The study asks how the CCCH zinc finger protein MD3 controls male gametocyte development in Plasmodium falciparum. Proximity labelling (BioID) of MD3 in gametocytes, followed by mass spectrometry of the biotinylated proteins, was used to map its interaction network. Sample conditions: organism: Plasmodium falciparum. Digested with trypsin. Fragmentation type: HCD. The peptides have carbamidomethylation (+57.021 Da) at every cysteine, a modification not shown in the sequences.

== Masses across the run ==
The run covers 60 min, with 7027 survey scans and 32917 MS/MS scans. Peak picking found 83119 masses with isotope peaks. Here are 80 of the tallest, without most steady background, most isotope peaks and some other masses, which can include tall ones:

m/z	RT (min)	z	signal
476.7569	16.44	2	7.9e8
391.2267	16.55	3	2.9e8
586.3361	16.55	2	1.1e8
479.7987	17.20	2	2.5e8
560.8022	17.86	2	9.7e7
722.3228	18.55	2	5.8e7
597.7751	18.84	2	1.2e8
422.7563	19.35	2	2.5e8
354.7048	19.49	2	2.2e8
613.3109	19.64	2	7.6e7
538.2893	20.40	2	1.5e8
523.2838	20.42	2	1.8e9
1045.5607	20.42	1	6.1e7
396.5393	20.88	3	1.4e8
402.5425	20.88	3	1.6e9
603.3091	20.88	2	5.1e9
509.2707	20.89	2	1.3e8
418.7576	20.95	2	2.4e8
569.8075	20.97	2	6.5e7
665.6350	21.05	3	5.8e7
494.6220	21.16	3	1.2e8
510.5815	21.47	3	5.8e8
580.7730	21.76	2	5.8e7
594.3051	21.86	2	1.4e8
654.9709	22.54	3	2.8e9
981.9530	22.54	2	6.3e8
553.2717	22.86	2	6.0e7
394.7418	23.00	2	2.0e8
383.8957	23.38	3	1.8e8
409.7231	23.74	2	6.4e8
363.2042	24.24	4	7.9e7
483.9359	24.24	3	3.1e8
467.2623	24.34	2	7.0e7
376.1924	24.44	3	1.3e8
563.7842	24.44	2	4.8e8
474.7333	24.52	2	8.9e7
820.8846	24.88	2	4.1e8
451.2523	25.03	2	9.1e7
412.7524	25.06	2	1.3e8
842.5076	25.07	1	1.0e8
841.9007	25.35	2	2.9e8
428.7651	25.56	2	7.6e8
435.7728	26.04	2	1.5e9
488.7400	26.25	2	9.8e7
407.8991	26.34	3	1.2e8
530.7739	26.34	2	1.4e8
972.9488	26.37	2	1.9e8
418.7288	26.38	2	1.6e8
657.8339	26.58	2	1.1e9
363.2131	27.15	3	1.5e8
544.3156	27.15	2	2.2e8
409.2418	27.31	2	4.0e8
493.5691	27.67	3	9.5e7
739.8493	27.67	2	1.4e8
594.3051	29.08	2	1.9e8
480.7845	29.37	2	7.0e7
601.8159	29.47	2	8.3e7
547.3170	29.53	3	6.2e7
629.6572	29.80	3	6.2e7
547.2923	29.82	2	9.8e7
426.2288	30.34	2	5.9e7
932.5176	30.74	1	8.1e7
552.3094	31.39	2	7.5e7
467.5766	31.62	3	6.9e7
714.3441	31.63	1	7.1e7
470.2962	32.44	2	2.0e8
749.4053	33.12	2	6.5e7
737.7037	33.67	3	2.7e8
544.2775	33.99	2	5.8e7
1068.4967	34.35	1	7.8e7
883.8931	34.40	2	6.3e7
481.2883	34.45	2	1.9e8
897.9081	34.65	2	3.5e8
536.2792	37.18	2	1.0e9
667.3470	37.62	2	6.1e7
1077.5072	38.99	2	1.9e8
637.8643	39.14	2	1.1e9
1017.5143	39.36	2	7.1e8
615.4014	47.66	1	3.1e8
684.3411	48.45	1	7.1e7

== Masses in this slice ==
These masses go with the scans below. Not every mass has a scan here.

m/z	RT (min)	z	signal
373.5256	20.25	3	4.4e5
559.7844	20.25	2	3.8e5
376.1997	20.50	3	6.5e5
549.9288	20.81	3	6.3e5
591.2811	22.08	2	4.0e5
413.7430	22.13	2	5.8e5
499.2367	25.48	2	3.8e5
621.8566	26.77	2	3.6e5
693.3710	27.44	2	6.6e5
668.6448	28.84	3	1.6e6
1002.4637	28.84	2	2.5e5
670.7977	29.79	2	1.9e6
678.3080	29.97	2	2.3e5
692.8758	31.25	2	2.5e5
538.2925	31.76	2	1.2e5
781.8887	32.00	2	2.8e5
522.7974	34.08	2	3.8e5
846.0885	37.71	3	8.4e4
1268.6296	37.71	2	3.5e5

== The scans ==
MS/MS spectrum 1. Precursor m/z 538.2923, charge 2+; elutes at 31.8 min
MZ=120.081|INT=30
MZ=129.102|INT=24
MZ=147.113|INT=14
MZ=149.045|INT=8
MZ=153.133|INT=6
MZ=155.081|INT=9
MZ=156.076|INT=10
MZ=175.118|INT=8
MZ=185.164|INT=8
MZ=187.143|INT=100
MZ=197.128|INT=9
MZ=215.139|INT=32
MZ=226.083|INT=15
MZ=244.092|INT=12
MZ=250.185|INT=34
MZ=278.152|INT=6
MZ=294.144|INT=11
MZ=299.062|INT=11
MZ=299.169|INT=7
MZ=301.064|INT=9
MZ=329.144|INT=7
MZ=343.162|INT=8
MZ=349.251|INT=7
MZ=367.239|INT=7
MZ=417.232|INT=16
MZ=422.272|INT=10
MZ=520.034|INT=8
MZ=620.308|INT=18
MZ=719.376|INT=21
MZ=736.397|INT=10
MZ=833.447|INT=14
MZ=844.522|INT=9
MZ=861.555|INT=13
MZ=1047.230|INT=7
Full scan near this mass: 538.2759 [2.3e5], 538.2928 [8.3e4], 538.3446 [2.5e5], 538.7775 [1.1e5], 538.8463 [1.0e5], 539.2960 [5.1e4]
Fragment ions: -
Possible identities: unassigned

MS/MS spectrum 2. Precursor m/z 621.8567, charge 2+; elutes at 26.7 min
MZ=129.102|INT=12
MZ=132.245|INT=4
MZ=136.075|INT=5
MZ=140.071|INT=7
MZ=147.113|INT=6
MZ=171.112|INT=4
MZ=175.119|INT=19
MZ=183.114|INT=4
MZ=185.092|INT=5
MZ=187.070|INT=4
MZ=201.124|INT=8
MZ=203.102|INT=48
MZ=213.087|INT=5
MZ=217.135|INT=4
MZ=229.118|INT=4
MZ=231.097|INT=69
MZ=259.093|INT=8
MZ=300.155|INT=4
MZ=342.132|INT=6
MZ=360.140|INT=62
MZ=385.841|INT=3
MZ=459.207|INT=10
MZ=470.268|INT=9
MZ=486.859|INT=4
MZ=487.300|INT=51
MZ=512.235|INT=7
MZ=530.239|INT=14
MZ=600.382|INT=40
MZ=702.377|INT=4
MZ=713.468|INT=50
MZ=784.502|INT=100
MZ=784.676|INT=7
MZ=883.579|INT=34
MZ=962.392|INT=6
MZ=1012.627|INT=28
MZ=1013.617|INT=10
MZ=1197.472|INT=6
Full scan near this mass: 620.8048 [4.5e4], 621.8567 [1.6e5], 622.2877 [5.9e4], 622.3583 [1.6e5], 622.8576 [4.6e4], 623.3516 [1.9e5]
Fragment ions: 175.12: y1 +R, 487.30: y4 +PSK, 600.38: y5 +I, 713.47: y6 +I, 784.50: y7 +A, 883.58: y8 +V, 1012.63: y9 +E, 231.10: b2 +TE, 360.14: b3 +E, 459.21: b4 +V, 530.24: b5 +A, 470.27: y4-NH3, 213.09: b2-H2O, 342.13: b3-H2O, 512.24: b5-H2O, 203.10: a2, 171.11: int(VA), 185.09: int(PS), 201.12: int(EV-CO), 229.12: int(EV), 259.09: int(EE), 300.16: int(EVA)
Possible identities:
1. TEEVAIIPSKR, probability 99%

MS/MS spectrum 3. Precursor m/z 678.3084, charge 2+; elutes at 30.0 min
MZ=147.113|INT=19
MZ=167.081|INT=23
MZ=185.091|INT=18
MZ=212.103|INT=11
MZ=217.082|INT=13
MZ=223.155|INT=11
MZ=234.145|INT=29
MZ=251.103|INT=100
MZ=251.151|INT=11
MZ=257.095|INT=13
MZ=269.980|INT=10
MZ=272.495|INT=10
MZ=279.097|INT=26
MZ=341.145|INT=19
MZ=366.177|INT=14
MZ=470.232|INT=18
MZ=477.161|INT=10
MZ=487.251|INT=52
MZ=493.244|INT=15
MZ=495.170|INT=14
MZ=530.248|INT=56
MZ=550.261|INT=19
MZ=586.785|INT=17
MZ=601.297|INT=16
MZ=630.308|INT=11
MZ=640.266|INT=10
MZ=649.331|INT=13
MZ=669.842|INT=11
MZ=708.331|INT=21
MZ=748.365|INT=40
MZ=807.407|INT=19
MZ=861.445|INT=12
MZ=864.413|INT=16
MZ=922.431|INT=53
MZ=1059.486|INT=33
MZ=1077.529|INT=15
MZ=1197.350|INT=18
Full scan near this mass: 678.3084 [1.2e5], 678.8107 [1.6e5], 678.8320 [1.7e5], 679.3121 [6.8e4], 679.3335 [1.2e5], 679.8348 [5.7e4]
Fragment ions: 147.11: y1 +K, 487.25: y4 +PNE, 601.30: y5 +N, 748.37: y6 +F, 861.45: y7 +I, 1077.53: y9 +DT, 279.10: b2 +DY, 495.17: b4 +DT, 470.23: y4-NH3, 366.18: y6-NH3(2+), 530.25: y9-H2O(2+), 477.16: b4-H2O, 251.10: a2, 212.10: int(NP), 217.08: int(DT), 341.15: int(PNE)
Possible identities:
1. DYDTIFNPNEK, probability 99%

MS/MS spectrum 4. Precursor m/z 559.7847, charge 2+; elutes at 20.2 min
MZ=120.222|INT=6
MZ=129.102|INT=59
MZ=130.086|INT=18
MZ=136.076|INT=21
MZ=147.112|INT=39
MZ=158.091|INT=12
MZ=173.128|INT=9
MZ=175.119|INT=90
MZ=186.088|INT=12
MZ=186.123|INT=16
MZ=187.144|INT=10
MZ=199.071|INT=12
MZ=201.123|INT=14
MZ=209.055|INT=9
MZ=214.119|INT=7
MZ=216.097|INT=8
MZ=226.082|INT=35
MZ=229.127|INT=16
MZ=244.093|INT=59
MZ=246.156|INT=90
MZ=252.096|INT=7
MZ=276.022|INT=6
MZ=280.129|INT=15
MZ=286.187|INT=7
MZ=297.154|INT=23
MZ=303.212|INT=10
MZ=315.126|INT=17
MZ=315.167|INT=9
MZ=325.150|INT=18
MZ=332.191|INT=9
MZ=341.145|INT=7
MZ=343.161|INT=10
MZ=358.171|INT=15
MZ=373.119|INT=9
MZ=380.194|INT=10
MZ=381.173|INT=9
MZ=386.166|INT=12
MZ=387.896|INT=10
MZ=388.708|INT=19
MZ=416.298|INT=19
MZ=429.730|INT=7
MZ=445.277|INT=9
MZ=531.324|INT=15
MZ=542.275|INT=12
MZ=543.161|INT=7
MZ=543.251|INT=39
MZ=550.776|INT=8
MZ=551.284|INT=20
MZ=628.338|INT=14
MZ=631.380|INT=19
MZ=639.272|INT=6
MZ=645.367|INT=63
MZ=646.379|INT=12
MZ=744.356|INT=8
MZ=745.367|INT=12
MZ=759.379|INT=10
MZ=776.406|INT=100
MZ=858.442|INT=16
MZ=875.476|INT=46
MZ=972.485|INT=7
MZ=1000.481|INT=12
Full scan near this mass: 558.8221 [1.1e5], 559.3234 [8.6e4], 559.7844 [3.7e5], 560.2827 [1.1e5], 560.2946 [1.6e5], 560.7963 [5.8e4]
Fragment ions: 175.12: y1 +R, 303.21: y2 +K, 416.30: y3 +I, 531.32: y4 +D, 645.37: y5 +N, 776.41: y6 +M, 388.71: y6(2+), 875.48: y7 +V, 244.09: b2 +EN, 343.16: b3 +V, 158.09: y1-NH3, 286.19: y2-NH3, 628.34: y5-NH3, 759.38: y6-NH3, 380.19: y6-NH3(2+), 858.44: y7-NH3, 429.73: y7-NH3(2+), 972.49: y8-NH3, 226.08: b2-H2O, 325.15: b3-H2O, 216.10: a2, 315.17: a3, 550.78: p-H2O(2+), 186.12: int(NV-CO), 214.12: int(NV)
Possible identities:
1. ENVMNDIKR, probability 99%

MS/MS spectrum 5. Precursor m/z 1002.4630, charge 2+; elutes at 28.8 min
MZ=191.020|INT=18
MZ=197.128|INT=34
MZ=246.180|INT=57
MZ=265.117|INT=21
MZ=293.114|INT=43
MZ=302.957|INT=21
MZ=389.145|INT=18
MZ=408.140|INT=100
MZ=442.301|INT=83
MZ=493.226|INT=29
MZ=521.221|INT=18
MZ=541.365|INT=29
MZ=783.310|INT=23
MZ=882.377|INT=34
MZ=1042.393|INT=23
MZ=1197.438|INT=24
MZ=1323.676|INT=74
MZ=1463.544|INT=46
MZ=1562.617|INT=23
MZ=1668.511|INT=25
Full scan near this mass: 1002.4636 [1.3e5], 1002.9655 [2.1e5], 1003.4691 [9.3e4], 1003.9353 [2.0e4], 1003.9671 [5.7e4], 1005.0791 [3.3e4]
Fragment ions: 246.18: y2 +VK, 442.30: y4 +PV, 541.37: y5 +V, 1323.68: y12, 293.11: b2 +YE, 408.14: b3 +D, 521.22: b4 +I, 1463.54: b12, 1562.62: b13 +V, 265.12: a2, 493.23: a4, 197.13: int(VP), 389.15: int(DIC)
Possible identities:
1. YEDICPTSHNMDVPVVK, probability 90%

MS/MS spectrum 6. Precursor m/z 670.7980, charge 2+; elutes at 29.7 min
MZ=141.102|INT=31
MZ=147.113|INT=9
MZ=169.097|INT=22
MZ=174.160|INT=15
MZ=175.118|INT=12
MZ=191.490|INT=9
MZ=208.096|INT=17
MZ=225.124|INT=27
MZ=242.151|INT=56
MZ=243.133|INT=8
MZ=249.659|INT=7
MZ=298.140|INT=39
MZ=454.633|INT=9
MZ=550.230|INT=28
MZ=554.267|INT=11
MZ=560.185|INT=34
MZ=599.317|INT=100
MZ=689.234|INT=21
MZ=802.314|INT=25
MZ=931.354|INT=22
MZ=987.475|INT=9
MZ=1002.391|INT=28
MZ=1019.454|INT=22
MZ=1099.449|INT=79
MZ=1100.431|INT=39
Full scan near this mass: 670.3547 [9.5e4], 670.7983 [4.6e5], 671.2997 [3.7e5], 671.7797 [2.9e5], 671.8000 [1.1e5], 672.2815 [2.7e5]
Fragment ions: -
Possible identities: unassigned

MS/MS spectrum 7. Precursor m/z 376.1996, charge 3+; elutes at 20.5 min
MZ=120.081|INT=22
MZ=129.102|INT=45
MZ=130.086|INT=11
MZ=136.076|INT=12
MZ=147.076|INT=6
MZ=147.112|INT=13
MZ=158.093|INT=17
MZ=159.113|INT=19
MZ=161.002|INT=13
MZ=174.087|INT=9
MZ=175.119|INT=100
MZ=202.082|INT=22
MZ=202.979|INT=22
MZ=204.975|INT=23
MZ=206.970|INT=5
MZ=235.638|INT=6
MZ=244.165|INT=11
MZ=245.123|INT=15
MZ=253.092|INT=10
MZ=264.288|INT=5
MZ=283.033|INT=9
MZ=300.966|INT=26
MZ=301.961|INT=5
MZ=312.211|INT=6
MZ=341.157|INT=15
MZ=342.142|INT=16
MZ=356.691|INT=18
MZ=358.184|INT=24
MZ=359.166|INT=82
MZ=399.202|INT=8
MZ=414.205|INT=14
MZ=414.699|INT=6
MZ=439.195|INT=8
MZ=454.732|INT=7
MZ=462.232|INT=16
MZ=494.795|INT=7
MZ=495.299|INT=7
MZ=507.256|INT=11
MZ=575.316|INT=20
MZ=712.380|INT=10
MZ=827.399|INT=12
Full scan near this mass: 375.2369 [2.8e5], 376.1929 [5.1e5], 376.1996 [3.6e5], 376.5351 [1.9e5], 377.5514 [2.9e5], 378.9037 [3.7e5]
Fragment ions: 175.12: y1 +R, 462.23: y4 +ESA, 575.32: y5 +I, 712.38: y6 +H, 356.69: y6(2+), 827.40: y7 +D, 414.21: y7(2+), 507.26: y9(2+) +SV, 158.09: y1-NH3, 454.73: y8-H2O(2+), 439.20: int(SVDH)
Possible identities:
1. ISVDHIESAR, probability 99%

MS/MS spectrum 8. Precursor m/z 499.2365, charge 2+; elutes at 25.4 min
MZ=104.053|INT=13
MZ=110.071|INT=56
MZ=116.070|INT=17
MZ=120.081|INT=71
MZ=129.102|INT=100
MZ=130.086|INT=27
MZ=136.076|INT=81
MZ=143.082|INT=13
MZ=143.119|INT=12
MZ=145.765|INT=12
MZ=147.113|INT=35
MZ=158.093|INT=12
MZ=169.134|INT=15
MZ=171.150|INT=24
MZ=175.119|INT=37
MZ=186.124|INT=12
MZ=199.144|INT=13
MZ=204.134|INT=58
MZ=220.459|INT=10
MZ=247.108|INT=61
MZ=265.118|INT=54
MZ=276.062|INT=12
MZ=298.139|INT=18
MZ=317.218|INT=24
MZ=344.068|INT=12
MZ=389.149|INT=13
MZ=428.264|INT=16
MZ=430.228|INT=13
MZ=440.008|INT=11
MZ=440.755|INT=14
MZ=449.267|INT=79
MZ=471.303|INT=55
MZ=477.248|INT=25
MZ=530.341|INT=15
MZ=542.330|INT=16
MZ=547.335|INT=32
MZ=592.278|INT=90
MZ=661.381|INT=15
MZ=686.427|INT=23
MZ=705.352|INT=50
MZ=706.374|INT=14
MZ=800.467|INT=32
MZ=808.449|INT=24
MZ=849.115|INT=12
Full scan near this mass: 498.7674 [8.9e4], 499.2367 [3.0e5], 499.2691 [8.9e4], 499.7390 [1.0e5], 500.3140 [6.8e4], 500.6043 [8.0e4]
Fragment ions: 147.11: y1 +K, 204.13: y2 +G, 317.22: y3 +L, 477.25: y4 +C, 592.28: y5 +D, 705.35: y6 +L, 129.10: y1-H2O, 130.09: y1-NH3, 186.12: y2-H2O, 265.12: a2, 389.15: int(LDC), 136.08: immonium Y
Possible identities:
1. EYLDCLGK, probability 65%
2. EYLDCIGK, probability 35%

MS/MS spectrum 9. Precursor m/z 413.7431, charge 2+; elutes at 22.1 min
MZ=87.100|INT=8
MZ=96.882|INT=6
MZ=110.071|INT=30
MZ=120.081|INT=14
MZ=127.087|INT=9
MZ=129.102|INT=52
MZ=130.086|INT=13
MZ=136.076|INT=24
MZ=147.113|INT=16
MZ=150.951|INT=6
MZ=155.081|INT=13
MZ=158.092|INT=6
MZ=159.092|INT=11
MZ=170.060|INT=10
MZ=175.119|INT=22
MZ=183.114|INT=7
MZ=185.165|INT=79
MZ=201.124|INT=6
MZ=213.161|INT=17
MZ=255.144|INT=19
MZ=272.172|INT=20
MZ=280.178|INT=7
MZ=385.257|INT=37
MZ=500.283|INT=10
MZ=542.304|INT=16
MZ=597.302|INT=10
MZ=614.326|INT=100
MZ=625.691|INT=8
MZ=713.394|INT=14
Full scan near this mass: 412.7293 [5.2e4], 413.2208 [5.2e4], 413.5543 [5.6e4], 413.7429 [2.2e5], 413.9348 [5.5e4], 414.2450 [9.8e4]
Fragment ions: 175.12: y1 +R, 272.17: y2 +P, 385.26: y3 +I, 500.28: y4 +D, 614.33: y5 +N, 713.39: y6 +V, 213.16: b2 +LV, 158.09: y1-NH3, 255.14: y2-NH3, 597.30: y5-NH3, 185.17: a2
Possible identities:
1. LVNDIPR, probability 99%

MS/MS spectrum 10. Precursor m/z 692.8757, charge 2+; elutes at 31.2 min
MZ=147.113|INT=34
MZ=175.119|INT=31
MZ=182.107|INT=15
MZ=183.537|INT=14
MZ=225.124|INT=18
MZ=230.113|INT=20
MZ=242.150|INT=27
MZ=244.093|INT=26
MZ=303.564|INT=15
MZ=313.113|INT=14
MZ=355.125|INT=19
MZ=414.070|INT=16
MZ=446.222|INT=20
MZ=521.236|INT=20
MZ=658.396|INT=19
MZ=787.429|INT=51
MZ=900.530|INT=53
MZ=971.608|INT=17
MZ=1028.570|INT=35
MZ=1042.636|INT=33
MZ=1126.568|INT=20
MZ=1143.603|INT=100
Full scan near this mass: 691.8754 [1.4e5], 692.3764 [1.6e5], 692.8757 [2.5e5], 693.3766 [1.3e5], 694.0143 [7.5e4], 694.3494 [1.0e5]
Fragment ions: 175.12: y1 +R, 658.40: y5, 787.43: y6 +E, 900.53: y7 +L, 1028.57: y8 +Q, 1143.60: y9 +D, 242.15: b2 +IQ, 1126.57: y9-NH3, 225.12: b2-NH3, 244.09: int(QD)
Possible identities:
1. IQDQLEEQLIR, probability 99%

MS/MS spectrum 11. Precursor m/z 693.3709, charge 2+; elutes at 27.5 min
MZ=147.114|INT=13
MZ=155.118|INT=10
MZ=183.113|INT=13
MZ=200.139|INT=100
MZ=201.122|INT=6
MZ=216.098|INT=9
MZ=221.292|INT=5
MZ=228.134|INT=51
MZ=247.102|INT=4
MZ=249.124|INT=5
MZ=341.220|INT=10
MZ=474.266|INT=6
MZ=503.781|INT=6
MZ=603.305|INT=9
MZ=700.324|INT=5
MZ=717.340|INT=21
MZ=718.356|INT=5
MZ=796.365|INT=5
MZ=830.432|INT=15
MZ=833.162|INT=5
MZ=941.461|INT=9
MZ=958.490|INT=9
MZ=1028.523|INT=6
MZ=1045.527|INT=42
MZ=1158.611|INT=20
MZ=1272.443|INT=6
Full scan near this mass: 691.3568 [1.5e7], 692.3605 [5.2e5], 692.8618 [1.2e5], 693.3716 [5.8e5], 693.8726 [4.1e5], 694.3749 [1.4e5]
Fragment ions: 147.11: y1 +K, 474.27: y4 +NNV, 603.31: y5 +E, 717.34: y6 +N, 830.43: y7 +I, 958.49: y8 +Q, 1045.53: y9 +S, 1158.61: y10 +I, 228.13: b2 +NI, 341.22: b3 +I, 700.32: y6-NH3, 941.46: y8-NH3, 200.14: a2, 183.11: int(IS-H2O), 201.12: int(IS), 216.10: int(SQ)
Possible identities:
1. NIISQINENNVK, probability 99%

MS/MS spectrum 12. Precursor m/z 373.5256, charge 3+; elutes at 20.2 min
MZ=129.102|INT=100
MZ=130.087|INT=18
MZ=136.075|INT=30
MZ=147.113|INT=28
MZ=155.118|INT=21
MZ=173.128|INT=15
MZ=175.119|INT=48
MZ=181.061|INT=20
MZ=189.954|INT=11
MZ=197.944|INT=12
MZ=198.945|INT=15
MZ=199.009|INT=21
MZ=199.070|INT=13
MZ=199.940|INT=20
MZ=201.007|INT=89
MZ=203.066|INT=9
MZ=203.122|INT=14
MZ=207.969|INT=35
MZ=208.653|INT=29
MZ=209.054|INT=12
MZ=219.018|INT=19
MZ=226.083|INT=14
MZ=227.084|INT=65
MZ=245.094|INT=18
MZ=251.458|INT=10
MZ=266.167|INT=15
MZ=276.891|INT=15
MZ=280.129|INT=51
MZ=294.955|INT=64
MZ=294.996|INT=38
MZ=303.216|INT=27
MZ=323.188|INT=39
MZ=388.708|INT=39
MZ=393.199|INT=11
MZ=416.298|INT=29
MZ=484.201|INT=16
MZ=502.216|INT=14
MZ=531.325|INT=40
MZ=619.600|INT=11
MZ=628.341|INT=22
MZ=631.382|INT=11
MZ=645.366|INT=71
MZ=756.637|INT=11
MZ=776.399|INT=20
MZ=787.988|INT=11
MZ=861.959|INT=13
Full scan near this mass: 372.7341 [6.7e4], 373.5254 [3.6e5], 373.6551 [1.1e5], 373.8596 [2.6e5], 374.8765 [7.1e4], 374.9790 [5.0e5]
The same neutral mass as scan 4, in a different charge state and at about the same time. Shared peaks include that scan's y1, y2, y3, y4, y5 and y6(2+).
Fragment ions: 175.12: y1 +R, 303.22: y2 +K, 416.30: y3 +I, 208.65: y3(2+), 531.33: y4 +D, 266.17: y4(2+), 645.37: y5 +N, 323.19: y5(2+), 388.71: y6(2+) +M, 628.34: y5-NH3, 226.08: b2-H2O
Possible identities:
1. ENVMNDIKR, probability 99%

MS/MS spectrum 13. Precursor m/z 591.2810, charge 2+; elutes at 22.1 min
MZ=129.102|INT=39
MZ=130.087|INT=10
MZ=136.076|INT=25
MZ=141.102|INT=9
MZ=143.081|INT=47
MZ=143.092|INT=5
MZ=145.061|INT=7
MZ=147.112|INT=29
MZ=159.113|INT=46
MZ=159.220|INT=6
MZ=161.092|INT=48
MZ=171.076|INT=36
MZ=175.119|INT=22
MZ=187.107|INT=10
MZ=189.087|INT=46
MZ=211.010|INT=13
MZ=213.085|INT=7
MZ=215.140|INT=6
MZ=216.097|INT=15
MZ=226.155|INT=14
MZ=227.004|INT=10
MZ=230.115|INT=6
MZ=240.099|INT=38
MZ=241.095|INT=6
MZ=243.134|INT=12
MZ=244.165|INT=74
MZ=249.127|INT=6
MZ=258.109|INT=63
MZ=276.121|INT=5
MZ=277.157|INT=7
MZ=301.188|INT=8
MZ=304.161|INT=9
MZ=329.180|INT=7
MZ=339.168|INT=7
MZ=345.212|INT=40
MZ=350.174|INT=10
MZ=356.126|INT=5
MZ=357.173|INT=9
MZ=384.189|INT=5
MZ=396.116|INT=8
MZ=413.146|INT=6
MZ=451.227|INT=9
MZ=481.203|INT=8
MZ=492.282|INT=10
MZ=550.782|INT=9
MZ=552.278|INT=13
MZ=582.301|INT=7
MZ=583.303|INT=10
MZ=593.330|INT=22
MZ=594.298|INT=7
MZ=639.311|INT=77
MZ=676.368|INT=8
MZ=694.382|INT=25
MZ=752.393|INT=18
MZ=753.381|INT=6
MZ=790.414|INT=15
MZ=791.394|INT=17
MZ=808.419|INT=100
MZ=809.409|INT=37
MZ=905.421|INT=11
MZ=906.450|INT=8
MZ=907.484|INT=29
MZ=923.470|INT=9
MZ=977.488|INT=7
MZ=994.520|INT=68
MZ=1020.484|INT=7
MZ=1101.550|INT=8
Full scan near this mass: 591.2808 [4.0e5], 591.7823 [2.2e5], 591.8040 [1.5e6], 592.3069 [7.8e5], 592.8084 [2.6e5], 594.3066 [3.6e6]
Fragment ions: 175.12: y1 +R, 304.16: y2 +E, 451.23: y3 +F, 552.28: y4 +T, 639.31: y5 +S, 752.39: y6 +I, 809.41: y7 +G, 145.06: b2 +GS, 1020.48: y9-NH3, 241.10: b3-H2O, 413.15: b5-NH3
Possible identities:
1. GSNNGISTFER, probability 99%
Probably co-isolated: STSVNTTFTPK, charge 2, m/z 591.80; its peaks: 147.11: y1, 189.09: b2, 244.17: y2, 276.12: b3, 345.21: y3, 492.28: y4, 593.33: y5, 694.38: y6, 808.42: y7, 907.48: y8, 994.52: y9

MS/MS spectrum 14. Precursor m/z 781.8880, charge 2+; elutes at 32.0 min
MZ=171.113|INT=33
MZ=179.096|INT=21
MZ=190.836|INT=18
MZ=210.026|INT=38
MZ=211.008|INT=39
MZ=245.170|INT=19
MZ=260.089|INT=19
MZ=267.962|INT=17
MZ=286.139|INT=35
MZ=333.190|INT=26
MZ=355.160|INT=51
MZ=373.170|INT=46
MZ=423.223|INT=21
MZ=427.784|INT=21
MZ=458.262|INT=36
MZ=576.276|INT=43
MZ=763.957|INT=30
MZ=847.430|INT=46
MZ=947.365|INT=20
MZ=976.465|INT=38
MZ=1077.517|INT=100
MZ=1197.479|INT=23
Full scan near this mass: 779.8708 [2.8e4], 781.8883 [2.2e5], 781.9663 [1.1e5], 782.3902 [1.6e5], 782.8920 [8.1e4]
Fragment ions: 333.19: y2 +WK, 576.28: y4 +NE, 847.43: y7 +GTI, 976.47: y8 +E, 1077.52: y9 +T, 171.11: b2 +LG, 286.14: b3 +D, 373.17: b4 +S, 355.16: b4-H2O, 260.09: int(GDS)
Possible identities:
1. LGDSITEGTINEWK, probability 99%

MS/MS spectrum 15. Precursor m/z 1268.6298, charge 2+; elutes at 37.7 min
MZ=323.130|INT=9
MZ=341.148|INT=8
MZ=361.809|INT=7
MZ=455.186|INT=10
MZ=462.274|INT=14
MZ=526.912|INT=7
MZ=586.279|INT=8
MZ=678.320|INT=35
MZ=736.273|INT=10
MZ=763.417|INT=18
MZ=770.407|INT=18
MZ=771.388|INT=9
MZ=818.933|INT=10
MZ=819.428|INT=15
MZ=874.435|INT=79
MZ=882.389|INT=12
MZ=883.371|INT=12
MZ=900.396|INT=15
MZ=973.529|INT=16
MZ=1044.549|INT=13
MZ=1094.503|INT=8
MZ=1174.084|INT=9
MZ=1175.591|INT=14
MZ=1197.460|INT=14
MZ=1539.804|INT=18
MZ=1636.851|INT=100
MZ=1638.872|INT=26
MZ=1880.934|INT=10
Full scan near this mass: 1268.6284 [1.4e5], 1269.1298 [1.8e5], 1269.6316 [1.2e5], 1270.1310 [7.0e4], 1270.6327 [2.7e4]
Fragment ions: 678.32: y5, 874.44: y7 +PV, 973.53: y8 +V, 1044.55: y9 +A, 1175.59: y10 +M, 1539.80: y14, 770.41: y14(2+), 1636.85: y15 +P, 818.93: y15(2+), 586.28: b5, 900.40: b8 +ANE, 1094.50: b10 +PP, 341.15: b3-H2O, 455.19: b4-H2O, 882.39: b8-H2O, 883.37: b8-NH3, 462.27: int(PPPGI), 819.43: y15(2+) iso1
Possible identities:
1. ETQNLANEPPPGIMAVPVPENYR, probability 90%

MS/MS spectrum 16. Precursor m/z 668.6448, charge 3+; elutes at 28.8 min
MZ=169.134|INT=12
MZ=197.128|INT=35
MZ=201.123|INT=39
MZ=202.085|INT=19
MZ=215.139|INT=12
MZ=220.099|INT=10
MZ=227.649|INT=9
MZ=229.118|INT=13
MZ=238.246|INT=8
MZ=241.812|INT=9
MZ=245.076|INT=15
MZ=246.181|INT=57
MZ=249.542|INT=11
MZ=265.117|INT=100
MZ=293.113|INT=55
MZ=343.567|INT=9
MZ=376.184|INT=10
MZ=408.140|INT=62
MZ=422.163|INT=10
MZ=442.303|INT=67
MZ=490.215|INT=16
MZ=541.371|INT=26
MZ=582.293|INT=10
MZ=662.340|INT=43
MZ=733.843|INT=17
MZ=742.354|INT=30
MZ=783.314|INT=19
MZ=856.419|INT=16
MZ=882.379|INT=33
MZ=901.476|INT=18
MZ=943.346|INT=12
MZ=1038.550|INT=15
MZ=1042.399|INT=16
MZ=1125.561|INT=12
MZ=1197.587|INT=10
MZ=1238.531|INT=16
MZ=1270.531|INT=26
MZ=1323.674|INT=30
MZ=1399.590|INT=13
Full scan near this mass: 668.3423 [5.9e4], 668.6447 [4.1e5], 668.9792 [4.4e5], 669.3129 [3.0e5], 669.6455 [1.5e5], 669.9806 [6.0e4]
The same neutral mass as scan 5, at another charge and at about the same time. Recurring here: scan 5's b2, b3, y2, y4, y5 and y12.
Fragment ions: 246.18: y2 +VK, 442.30: y4 +PV, 541.37: y5 +V, 901.48: y8 +NMD, 1323.67: y12, 662.34: y12(2+), 742.35: y13(2+) +C, 856.42: y15(2+) +DI, 293.11: b2 +YE, 408.14: b3 +D, 733.84: y13-NH3(2+), 265.12: a2, 169.13: int(VP-CO), 197.13: int(VP), 201.12: int(DI-CO), 229.12: int(DI), 245.08: int(ED)
Possible identities:
1. YEDICPTSHNMDVPVVK, probability 99%

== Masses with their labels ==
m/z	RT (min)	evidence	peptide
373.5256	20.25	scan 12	ENVMNDIKR
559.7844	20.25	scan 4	ENVMNDIKR
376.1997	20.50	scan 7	ISVDHIESAR
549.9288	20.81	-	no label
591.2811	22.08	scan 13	GSNNGISTFER
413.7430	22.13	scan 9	LVNDIPR
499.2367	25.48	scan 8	EYLDCLGK (I or L uncertain)
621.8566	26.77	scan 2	TEEVAIIPSKR
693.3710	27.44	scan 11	NIISQINENNVK
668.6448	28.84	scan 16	YEDICPTSHNMDVPVVK
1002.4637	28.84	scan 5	YEDICPTSHNMDVPVVK
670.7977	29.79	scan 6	no label
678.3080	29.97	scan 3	DYDTIFNPNEK
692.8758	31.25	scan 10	IQDQLEEQLIR
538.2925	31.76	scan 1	no label
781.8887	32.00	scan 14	LGDSITEGTINEWK
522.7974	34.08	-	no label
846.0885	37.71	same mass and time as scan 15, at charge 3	ETQNLANEPPPGIMAVPVPENYR
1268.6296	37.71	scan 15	ETQNLANEPPPGIMAVPVPENYR